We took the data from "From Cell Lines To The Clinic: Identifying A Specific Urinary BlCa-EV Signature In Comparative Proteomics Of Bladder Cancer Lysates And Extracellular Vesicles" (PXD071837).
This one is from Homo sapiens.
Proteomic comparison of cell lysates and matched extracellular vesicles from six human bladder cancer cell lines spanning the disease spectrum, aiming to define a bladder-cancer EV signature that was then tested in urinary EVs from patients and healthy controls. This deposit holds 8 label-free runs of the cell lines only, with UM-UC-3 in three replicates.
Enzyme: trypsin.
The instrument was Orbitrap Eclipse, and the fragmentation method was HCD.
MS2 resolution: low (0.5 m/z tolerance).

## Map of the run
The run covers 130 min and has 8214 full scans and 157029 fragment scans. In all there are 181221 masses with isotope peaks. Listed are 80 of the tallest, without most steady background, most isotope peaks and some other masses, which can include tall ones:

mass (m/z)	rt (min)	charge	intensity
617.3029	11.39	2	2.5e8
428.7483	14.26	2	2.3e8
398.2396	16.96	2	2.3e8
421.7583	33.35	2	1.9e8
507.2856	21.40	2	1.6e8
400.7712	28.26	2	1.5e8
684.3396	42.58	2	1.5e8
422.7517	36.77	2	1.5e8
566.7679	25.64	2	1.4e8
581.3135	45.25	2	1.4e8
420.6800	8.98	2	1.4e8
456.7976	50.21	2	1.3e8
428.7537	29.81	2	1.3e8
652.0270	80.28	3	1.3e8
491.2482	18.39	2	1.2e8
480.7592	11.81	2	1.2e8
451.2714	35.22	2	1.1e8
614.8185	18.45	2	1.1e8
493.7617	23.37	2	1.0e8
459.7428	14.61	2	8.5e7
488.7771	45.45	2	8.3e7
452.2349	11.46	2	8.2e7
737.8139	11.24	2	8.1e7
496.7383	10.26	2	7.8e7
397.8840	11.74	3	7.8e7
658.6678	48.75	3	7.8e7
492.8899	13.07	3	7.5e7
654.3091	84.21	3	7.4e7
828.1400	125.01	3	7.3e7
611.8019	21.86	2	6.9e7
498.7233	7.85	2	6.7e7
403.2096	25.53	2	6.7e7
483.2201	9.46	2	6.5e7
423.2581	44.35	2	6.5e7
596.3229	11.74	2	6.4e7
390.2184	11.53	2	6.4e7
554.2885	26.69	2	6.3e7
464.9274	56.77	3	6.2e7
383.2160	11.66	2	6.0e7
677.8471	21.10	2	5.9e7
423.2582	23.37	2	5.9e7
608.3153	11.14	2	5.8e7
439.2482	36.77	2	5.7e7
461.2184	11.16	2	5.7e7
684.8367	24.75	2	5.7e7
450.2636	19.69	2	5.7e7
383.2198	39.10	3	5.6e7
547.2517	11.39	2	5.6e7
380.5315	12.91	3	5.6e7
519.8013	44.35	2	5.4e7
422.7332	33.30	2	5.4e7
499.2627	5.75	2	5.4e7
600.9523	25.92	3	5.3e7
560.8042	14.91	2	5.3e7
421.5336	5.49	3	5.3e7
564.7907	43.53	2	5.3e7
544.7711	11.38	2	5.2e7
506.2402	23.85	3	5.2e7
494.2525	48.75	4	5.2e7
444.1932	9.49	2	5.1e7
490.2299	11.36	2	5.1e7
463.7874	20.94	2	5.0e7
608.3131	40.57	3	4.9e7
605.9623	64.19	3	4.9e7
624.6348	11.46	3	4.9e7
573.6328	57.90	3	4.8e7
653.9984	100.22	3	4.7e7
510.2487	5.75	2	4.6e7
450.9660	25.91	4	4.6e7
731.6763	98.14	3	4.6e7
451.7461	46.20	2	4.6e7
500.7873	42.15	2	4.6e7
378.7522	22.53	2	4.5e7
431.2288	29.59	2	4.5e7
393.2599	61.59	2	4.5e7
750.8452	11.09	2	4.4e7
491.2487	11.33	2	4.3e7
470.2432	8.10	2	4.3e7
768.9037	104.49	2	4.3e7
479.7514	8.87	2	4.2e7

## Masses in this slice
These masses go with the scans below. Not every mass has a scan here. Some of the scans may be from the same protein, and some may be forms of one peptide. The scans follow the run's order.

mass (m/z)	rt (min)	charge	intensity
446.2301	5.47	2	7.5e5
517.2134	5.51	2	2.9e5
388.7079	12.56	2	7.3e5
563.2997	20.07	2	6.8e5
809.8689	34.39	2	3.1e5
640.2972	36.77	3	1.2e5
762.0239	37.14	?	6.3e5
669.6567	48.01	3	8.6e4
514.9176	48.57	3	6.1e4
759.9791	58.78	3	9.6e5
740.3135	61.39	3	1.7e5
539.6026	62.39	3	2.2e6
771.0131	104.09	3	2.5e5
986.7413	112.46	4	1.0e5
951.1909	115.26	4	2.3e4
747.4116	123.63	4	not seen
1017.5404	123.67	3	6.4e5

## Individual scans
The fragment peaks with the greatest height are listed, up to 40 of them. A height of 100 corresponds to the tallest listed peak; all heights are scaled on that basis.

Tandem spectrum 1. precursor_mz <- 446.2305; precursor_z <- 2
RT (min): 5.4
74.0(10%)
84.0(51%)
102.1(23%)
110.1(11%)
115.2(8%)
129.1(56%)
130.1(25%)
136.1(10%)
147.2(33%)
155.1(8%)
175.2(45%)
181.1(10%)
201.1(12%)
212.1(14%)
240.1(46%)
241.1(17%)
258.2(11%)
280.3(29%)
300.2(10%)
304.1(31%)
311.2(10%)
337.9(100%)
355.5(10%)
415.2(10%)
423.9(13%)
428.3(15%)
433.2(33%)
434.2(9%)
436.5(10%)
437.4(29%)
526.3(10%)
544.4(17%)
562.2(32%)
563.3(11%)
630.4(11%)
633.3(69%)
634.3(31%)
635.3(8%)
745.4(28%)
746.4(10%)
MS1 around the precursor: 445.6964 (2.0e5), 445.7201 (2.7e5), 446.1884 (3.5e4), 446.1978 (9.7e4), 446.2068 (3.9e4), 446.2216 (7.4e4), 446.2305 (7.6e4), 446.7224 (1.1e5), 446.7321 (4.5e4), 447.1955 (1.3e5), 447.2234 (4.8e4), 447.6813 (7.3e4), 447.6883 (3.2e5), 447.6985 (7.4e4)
Likeliest peptide: EKNSQASK (prob. 0.90)
From: Anaphase-promoting complex subunit 1 (ANAPC1, Q9H1A4)
Matched peaks: [(147.2, "y1+"), (433.2, "y4+"), (634.3, "y6+"), (258.2, "b2+"), (745.4, "b7+"), (129.1, "y1-H2O+"), (415.2, "y4-H2O+"), (240.1, "b2-H2O+"), (102.1, "a1+"), (437.4, "precursor-H2O++"), (434.2, "y4+ M+1"), (635.3, "y6+ M+1"), (746.4, "b7+ M+1")]

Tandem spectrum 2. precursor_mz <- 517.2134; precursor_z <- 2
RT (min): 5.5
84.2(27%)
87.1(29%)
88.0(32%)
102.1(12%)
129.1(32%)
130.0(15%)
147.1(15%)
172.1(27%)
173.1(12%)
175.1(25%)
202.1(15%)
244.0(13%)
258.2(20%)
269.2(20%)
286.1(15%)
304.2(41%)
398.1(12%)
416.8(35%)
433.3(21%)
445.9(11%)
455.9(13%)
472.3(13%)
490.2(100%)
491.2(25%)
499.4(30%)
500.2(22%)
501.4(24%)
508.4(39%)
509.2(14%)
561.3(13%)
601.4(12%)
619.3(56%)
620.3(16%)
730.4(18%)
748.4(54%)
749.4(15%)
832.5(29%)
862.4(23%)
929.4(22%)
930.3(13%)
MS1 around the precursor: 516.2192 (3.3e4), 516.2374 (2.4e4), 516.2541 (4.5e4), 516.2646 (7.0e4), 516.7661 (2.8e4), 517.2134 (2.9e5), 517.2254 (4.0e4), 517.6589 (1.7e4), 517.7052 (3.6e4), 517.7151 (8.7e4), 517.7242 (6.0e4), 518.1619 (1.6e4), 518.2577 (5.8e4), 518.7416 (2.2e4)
Likeliest peptide: NGNEEGEER (prob. 0.99)
From: BOS complex subunit NOMO2 (NOMO2, Q5JPE7) (or a close relative)
Matched peaks: [(175.1, "y1+"), (304.2, "y2+"), (433.3, "y3+"), (490.2, "y4+"), (619.3, "y5+"), (748.4, "y6+"), (862.4, "y7+"), (172.1, "b2+"), (286.1, "b3+"), (730.4, "b7+"), (472.3, "y4-H2O+"), (269.2, "b3-NH3+"), (398.1, "b4-NH3+"), (87.1, "a1+"), (258.2, "a3+"), (601.4, "b6+ or y5-H2O+"), (508.4, "precursor-H2O++"), (491.2, "y4+ M+1"), (620.3, "y5+ M+1"), (749.4, "y6+ M+1")]

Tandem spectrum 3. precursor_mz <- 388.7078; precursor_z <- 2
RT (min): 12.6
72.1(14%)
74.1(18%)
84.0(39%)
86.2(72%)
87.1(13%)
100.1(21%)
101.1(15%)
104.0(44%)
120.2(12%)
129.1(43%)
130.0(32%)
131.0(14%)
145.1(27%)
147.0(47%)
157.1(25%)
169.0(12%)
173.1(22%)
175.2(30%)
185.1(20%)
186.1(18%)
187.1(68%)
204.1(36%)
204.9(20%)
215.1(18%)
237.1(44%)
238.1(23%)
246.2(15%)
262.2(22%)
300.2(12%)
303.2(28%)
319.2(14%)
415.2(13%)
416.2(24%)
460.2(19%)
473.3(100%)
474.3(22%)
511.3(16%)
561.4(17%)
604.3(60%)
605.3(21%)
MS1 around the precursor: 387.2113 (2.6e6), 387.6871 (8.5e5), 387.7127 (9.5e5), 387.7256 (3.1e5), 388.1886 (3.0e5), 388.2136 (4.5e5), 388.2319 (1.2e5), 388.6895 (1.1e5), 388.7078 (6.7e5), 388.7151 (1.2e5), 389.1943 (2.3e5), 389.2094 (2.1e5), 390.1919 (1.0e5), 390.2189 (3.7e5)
Likeliest peptide: ATMGLAGR (prob. 0.99)
From: Alpha-1,3/1,6-mannosyltransferase ALG2 (ALG2, Q9H553)
Matched peaks: [(175.2, "y1+"), (303.2, "y3+"), (416.2, "y4+"), (473.3, "y5+"), (237.1, "y5++"), (604.3, "y6+"), (173.1, "b2+"), (157.1, "y1-H2O+"), (145.1, "a2+"), (86.2, "imm. L/I"), (104.0, "imm. M"), (605.3, "y6+ M+1")]

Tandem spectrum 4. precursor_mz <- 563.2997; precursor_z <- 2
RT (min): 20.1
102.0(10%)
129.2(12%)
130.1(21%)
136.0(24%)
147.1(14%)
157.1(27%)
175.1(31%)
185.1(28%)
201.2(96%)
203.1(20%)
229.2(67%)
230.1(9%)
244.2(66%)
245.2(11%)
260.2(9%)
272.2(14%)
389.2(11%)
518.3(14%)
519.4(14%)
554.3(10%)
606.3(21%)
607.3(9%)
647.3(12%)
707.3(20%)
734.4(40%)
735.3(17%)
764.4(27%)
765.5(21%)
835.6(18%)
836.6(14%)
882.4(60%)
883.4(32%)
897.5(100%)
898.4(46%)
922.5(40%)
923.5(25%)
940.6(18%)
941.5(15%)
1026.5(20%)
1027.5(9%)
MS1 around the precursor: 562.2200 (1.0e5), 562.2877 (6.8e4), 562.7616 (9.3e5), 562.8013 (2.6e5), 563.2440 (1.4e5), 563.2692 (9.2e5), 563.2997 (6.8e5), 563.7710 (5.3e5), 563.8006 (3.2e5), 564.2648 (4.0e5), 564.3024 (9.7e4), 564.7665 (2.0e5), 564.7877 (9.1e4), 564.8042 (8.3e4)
Likeliest peptide: MPKIHMSGPK (prob. 0.90)
From: Neuroblast differentiation-associated protein AHNAK (AHNAK, Q09666)
Matched peaks: [(147.1, "y1+"), (244.2, "y2+"), (519.4, "y5+"), (260.2, "y5++"), (897.5, "y8+"), (229.2, "b2+"), (882.4, "b8+"), (129.2, "y1-H2O+"), (130.1, "y1-NH3+"), (201.2, "a2+"), (554.3, "precursor-H2O++"), (883.4, "b8+ M+1"), (898.4, "y8+ M+1")]

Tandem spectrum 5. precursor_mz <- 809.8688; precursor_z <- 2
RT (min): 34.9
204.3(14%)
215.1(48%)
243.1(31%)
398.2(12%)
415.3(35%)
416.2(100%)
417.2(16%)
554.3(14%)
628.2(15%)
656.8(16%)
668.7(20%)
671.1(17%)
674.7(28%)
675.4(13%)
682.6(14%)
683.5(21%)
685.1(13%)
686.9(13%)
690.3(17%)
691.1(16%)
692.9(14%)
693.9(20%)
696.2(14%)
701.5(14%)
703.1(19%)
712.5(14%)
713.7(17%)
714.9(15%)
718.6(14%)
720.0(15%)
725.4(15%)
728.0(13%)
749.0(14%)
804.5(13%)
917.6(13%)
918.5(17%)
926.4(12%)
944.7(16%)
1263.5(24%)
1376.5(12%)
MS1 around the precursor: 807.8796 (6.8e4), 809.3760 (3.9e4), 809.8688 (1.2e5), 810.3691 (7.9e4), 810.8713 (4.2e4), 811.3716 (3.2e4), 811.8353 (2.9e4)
Likeliest peptide: EILSEENEMQPN(+0.98)GK (prob. 0.70); else none of these (prob. 0.30)
From: Long-chain-fatty-acid--CoA ligase 4 (ACSL4, O60488), if the peptide is right
Matched peaks: [(204.3, "y2+"), (416.2, "y4+"), (675.4, "y6+"), (804.5, "y7+"), (918.5, "y8+"), (1263.5, "y11+"), (1376.5, "y12+"), (243.1, "b2+"), (701.5, "b6+"), (944.7, "b8+"), (398.2, "y4-H2O+"), (554.3, "b5-H2O+"), (683.5, "b6-H2O+"), (926.4, "b8-H2O+"), (215.1, "a2+"), (415.3, "a4+"), (417.2, "y4+ M+1")]

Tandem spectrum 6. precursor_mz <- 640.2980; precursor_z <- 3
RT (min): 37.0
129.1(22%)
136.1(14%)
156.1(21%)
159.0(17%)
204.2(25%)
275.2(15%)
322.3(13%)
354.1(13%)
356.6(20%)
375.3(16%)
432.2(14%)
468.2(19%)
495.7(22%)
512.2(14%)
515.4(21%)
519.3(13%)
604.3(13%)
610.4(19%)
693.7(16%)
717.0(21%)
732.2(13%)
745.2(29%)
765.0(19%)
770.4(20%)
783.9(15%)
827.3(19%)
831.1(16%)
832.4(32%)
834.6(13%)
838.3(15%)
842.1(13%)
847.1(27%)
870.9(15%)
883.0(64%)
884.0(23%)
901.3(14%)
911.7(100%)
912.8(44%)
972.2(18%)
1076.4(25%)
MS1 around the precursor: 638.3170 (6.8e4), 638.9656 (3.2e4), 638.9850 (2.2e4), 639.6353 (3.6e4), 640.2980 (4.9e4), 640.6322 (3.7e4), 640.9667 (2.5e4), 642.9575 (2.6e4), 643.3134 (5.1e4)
Likeliest peptide: PGAENSRDYPDLAEEAGK (prob. 0.99)
From: Sterol carrier protein 2 (SCP2, P22307)
Matched peaks: [(204.2, "y2+"), (275.2, "y3+"), (832.4, "y8+"), (847.1, "y15++"), (883.0, "y16++"), (911.7, "y17++"), (356.6, "b7++"), (827.3, "b8+"), (495.7, "b9++"), (693.7, "b13++"), (604.3, "y6+ or y11++"), (136.1, "imm. Y")]

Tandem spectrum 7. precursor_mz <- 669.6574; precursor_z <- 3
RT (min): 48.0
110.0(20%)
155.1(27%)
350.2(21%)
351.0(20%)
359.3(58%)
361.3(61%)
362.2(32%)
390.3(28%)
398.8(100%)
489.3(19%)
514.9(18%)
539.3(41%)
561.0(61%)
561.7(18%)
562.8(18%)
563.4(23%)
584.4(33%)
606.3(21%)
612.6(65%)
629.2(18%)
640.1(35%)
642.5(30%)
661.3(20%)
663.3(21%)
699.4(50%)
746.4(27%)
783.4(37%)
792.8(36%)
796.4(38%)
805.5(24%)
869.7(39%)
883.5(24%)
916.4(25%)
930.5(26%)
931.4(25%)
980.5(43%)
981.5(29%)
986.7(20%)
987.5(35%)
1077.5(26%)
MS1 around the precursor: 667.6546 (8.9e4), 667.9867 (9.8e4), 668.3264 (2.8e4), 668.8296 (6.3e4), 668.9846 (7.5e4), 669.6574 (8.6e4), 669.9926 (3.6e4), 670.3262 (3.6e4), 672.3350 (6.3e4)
Likeliest peptide: SPPGPPGAGPDPPSPPGADPSR (prob. 0.90)
From: Chondroitin sulfate glucuronyltransferase (CHPF2, Q9P2E5)
Matched peaks: [(359.3, "y3+"), (699.4, "y7+"), (350.2, "y7++"), (796.4, "y8+"), (398.8, "y8++"), (883.5, "y9+"), (980.5, "y10+"), (1077.5, "y11+"), (539.3, "y11++"), (661.3, "b8+"), (930.5, "b11+"), (562.8, "b13++"), (606.3, "b14++"), (584.4, "y6-H2O+"), (981.5, "y10+ M+1")]

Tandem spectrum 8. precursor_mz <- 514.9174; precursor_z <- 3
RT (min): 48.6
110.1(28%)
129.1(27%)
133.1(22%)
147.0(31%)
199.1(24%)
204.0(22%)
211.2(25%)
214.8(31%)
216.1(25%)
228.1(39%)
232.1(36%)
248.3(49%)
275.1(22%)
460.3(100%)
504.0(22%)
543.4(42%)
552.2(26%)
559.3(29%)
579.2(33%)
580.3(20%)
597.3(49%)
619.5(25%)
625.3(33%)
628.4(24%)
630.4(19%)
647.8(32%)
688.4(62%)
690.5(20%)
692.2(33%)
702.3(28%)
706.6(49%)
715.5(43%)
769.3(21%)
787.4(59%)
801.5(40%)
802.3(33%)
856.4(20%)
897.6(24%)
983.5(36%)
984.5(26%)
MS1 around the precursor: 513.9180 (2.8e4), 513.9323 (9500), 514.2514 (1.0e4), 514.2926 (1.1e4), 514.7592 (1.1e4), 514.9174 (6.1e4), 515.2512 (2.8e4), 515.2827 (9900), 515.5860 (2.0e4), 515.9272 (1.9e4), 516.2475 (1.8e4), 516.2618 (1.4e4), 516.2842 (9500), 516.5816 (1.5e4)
Likeliest peptide: INC(+57.02)ATSWIHPDTK (prob. 0.99)
From: Mitogen-activated protein kinase kinase kinase kinase 5 (MAP4K5, Q9Y4K4)
Matched peaks: [(147.0, "y1+"), (248.3, "y2+"), (460.3, "y4+"), (597.3, "y5+"), (983.5, "y8+"), (715.5, "y12++"), (228.1, "b2+"), (129.1, "y1-H2O+"), (211.2, "b2-NH3+"), (110.1, "imm. H"), (984.5, "y8+ M+1")]

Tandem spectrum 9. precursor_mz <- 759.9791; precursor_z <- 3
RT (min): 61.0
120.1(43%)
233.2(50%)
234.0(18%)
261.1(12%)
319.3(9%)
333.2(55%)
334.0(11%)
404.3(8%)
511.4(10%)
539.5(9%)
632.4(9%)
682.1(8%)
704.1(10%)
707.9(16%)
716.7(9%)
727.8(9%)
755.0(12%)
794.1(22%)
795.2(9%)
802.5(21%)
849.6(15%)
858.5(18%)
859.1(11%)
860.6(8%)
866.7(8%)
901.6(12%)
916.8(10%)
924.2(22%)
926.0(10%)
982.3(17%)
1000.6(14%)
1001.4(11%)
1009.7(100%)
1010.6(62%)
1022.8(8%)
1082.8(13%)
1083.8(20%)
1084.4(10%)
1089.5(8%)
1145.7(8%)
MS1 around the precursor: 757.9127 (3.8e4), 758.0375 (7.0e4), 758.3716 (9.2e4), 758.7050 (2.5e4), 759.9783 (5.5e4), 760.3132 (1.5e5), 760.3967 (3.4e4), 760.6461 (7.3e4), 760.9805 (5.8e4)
Likeliest peptide: LFGNMEGDCP(+15.99)SDWKTDSTCR (prob. 0.30); else LFGNMEGDCPSDW(+15.99)KTDSTCR (prob. 0.05); else none of these (prob. 0.65)
From: Transferrin receptor protein 1 (TFRC, P02786), if the peptide is right
Matched peaks, taking the likeliest candidate: [(682.1, "y6+"), (707.9, "y12++"), (794.1, "y14++"), (858.5, "y15++"), (924.2, "y16++"), (1009.7, "y18++"), (1082.8, "y19++"), (233.2, "a2+"), (404.3, "a4+"), (261.1, "b2+ or y2-NH3+"), (849.6, "b15++ or y15-H2O++"), (120.1, "imm. F")]

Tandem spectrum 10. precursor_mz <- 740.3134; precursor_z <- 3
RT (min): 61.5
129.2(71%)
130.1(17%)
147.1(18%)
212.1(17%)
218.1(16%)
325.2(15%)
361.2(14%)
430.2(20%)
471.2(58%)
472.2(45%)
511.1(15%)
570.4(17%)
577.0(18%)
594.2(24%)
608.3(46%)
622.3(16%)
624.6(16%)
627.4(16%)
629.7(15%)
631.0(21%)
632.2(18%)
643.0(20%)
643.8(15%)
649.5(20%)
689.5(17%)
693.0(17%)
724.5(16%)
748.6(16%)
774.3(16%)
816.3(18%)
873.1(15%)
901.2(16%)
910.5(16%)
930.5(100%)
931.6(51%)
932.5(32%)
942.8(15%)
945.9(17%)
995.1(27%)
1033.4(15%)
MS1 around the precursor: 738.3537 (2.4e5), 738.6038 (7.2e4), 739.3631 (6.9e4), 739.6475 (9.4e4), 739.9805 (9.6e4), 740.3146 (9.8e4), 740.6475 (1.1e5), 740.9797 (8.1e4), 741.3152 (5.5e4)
Likeliest peptide: NGGEDTDNEEGEEENPLEIK via the M+1 peak (prob. 0.55); else none of these (prob. 0.45)
From: Midasin (MDN1, Q9NU22), if the peptide is right
Matched peaks: [(147.1, "y1+"), (624.6, "b12++"), (129.2, "y1-H2O+"), (570.4, "y10-H2O++")]

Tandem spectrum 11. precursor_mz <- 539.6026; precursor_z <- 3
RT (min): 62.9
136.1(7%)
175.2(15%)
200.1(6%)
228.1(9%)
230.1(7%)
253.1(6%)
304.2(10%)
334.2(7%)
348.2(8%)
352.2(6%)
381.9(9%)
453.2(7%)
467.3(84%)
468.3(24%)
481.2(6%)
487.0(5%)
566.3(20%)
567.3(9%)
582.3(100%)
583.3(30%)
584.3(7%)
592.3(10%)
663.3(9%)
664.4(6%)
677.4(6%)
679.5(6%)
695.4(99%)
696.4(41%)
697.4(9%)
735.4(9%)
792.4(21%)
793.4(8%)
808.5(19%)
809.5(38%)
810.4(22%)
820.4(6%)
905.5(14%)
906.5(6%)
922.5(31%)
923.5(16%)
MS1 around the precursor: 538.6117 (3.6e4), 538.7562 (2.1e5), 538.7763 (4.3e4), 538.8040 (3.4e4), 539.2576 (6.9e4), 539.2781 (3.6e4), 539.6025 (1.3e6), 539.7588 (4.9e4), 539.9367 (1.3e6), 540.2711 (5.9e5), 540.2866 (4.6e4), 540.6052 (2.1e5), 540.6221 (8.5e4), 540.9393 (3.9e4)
Likeliest peptide: LTHDVELNLDYER (prob. 0.99)
From: Transferrin receptor protein 1 (TFRC, P02786)
Matched peaks: [(175.2, "y1+"), (304.2, "y2+"), (582.3, "y4+"), (809.5, "y6+"), (352.2, "b3+"), (566.3, "b5+"), (808.5, "b7+"), (792.4, "y6-NH3+"), (334.2, "b3-H2O+"), (467.3, "y3+ or b4+"), (695.4, "y5+ or b6+"), (905.5, "y7-NH3+ or b8-NH3+"), (922.5, "y7+ or b8+"), (136.1, "imm. Y"), (567.3, "b5+ M+1"), (583.3, "y4+ M+1"), (793.4, "y6-NH3+ M+1"), (810.4, "y6+ M+1")]

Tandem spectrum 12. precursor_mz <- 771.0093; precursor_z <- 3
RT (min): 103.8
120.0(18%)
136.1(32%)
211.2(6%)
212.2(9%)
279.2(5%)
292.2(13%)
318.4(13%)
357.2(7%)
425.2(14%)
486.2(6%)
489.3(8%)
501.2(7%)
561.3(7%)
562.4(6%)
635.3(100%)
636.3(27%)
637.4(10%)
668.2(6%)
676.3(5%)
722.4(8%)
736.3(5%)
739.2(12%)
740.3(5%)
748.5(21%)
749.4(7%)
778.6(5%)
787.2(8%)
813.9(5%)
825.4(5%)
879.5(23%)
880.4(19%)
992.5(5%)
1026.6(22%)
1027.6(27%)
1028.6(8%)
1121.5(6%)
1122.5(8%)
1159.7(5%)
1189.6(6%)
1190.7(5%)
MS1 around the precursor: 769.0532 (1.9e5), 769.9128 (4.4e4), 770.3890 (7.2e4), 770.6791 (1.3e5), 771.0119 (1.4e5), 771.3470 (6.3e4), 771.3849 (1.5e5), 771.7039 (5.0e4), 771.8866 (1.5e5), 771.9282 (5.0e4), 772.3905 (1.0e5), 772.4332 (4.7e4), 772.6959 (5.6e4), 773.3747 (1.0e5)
Likeliest peptide: YQTDC(+57.02)APNN(+0.98)GYFMIPLYDK (prob. 0.65); else YQTDC(+57.02)APN(+0.98)NGYFMIPLYDK (prob. 0.15); else none of these (prob. 0.20)
From: BOS complex subunit NOMO2 (NOMO2, Q5JPE7) (or a close relative), if the peptide is right
Matched peaks, taking the likeliest candidate: [(425.2, "y3+"), (635.3, "y5+"), (318.4, "y5++"), (748.5, "y6+"), (879.5, "y7+"), (1026.6, "y8+"), (1189.6, "y9+"), (292.2, "b2+"), (668.2, "b5+"), (739.2, "b6+"), (1122.5, "b10+"), (120.0, "imm. F"), (136.1, "imm. Y"), (636.3, "y5+ M+1"), (740.3, "b6+ M+1"), (749.4, "y6+ M+1"), (1190.7, "y9+ M+1")]

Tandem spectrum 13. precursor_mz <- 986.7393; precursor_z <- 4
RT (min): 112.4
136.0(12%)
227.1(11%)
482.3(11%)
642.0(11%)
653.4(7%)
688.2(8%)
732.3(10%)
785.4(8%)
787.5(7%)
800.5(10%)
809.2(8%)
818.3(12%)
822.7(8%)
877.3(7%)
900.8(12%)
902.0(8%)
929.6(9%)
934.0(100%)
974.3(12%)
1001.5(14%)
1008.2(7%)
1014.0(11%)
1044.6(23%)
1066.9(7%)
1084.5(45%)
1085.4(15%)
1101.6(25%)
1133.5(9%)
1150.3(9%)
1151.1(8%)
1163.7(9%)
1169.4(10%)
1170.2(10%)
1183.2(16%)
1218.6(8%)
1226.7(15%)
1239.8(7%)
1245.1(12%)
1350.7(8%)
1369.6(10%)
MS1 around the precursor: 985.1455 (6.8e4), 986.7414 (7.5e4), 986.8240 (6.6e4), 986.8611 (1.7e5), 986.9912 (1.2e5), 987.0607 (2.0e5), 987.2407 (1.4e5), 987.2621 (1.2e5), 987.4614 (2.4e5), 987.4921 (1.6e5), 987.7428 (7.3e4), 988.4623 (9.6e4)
Likeliest peptide: LVPEGPTPDSSEGNLSYLSSLSHLNNLSHLTTSSSFR (prob. 0.90)
From: Phospholipid-transporting ATPase IF (ATP11B, Q9Y2G3)
Matched peaks: [(785.4, "y7+"), (732.3, "y13++"), (1044.6, "y19++"), (1084.5, "y30+++"), (1169.4, "y33+++"), (1218.6, "y11-NH3+"), (1150.3, "y32+++ or b33+++"), (136.0, "imm. Y")]

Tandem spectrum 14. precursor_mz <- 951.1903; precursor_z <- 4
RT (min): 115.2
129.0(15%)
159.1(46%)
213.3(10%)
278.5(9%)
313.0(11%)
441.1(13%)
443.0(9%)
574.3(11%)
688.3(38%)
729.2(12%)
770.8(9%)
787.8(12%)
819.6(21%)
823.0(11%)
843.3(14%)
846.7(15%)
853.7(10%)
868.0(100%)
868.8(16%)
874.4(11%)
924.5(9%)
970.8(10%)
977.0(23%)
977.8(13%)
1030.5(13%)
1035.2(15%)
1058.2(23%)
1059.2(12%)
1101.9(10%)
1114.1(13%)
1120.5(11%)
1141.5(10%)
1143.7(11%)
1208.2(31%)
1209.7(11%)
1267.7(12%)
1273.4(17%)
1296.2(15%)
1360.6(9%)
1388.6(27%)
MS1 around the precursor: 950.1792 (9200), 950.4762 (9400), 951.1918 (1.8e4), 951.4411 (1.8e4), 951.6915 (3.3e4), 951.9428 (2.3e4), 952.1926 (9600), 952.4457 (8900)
Likeliest peptide: VLMVEEPSM(+15.99)NLEWLYGC(+57.02)PPPYHTFEEPVYMK (prob. 0.60); else VLM(+15.99)VEEPSMNLEWLYGC(+57.02)PPPYHTFEEPVYMK (prob. 0.30)
From: Cytochrome c oxidase subunit 1 (MT-CO1, P00395)
Matched peaks, taking the likeliest candidate: [(441.1, "y3+"), (1143.7, "y9+"), (770.8, "y12++"), (819.6, "y13++"), (868.0, "y14++"), (1058.2, "y17++"), (924.5, "y22+++"), (213.3, "b2+"), (1388.6, "b12+"), (129.0, "y1-H2O+"), (1360.6, "a12+"), (159.1, "imm. W")]

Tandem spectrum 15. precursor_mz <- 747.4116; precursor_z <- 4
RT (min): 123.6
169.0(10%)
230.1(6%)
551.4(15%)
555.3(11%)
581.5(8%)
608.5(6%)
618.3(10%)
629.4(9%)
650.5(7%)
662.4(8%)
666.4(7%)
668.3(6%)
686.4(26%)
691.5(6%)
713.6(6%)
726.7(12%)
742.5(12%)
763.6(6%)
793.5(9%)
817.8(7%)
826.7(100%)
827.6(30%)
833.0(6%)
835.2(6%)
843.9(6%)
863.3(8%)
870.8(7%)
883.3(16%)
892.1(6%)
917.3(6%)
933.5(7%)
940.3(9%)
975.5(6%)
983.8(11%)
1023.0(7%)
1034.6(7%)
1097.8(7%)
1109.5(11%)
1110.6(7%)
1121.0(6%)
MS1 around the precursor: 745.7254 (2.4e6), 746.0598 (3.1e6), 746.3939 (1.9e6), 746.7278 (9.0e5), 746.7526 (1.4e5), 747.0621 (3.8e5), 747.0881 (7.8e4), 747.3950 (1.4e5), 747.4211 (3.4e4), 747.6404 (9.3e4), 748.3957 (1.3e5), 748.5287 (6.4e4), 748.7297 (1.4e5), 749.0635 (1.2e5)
Likeliest peptide: PVSALLSLEQALLPAILPSRPSDAADEGR (prob. 0.90)
From: Glycerol-3-phosphate acyltransferase 1, mitochondrial (GPAM, Q9HCL2)
Matched peaks: [(618.3, "y6+"), (917.3, "y9+"), (629.4, "y12++"), (742.5, "y14++"), (826.7, "y16++"), (551.4, "y16+++"), (883.3, "y17++"), (581.5, "b6+"), (668.3, "b7+"), (1109.5, "b11+"), (555.3, "b11++"), (763.6, "b8-H2O+"), (169.0, "a2+"), (1110.6, "b11+ M+1")]

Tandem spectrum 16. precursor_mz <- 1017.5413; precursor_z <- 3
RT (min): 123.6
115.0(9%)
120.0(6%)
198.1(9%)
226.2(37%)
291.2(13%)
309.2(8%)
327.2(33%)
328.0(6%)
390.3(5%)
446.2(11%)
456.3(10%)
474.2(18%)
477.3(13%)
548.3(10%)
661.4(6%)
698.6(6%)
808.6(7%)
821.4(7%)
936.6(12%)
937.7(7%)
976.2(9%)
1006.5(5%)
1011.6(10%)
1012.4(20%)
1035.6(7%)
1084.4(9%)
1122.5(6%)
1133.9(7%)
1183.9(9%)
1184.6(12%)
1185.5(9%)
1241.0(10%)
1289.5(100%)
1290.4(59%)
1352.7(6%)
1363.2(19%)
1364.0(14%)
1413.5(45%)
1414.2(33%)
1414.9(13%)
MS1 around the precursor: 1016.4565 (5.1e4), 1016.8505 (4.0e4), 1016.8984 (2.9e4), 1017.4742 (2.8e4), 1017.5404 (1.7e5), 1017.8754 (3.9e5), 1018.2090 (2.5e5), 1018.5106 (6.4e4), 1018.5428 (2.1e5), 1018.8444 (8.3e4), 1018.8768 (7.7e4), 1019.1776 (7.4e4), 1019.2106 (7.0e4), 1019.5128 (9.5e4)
Likeliest peptide: PQTFPLTVTDRPVMDVAFVQFLASVSGK (prob. 0.99)
From: BOS complex subunit NOMO2 (NOMO2, Q5JPE7) (or a close relative)
Matched peaks: [(291.2, "y3+"), (390.3, "y4+"), (477.3, "y5+"), (548.3, "y6+"), (661.4, "y7+"), (808.6, "y8+"), (936.6, "y9+"), (1035.6, "y10+"), (1352.7, "y13+"), (976.2, "y18++"), (1084.4, "y20++"), (1133.9, "y21++"), (1184.6, "y22++"), (1241.0, "y23++"), (1289.5, "y24++"), (1363.2, "y25++"), (1413.5, "y26++"), (226.2, "b2+"), (327.2, "b3+"), (474.2, "b4+"), (1122.5, "b20++"), (309.2, "b3-H2O+"), (456.3, "b4-H2O+"), (198.1, "a2+"), (446.2, "a4+"), (1011.6, "precursor-H2O+++"), (120.0, "imm. F"), (937.7, "y9+ M+1")]

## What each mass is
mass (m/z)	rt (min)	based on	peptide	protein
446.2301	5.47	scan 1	EKNSQASK	ANAPC1
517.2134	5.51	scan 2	NGNEEGEER	NOMO2 (or a close relative)
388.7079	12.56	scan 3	ATMGLAGR	ALG2
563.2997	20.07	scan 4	MPKIHMSGPK	AHNAK
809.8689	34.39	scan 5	EILSEENEMQPN(+0.98)GK (uncertain)	ACSL4, if the peptide is right
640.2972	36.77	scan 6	PGAENSRDYPDLAEEAGK	SCP2
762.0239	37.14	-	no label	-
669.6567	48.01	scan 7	SPPGPPGAGPDPPSPPGADPSR	CHPF2
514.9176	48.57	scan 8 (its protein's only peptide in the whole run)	INC(+57.02)ATSWIHPDTK	MAP4K5 (rests on one peptide)
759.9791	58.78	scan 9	LFGNMEGDCP(+15.99)SDWKTDSTCR (only a guess)	TFRC, if the peptide is right
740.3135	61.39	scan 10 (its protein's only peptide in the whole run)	NGGEDTDNEEGEEENPLEIK via the M+1 peak (uncertain)	MDN1, if the peptide is right (rests on one peptide)
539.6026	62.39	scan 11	LTHDVELNLDYER	TFRC
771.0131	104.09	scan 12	YQTDC(+57.02)APNN(+0.98)GYFMIPLYDK (uncertain)	NOMO2 (or a close relative), if the peptide is right
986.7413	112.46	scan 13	LVPEGPTPDSSEGNLSYLSSLSHLNNLSHLTTSSSFR	ATP11B
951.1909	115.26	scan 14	VLMVEEPSM(+15.99)NLEWLYGC(+57.02)PPPYHTFEEPVYMK (site uncertain)	MT-CO1
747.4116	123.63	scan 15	PVSALLSLEQALLPAILPSRPSDAADEGR	GPAM
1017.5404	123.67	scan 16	PQTFPLTVTDRPVMDVAFVQFLASVSGK	NOMO2 (or a close relative)

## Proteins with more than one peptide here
- Scans 2 and 16: 2 peptides of BOS complex subunit NOMO2 (NOMO2, Q5JPE7). These scans cover residues 481-508 and 724-732 of its 1267 residues. Each could also come from a close relative. Scan 12 may belong here too.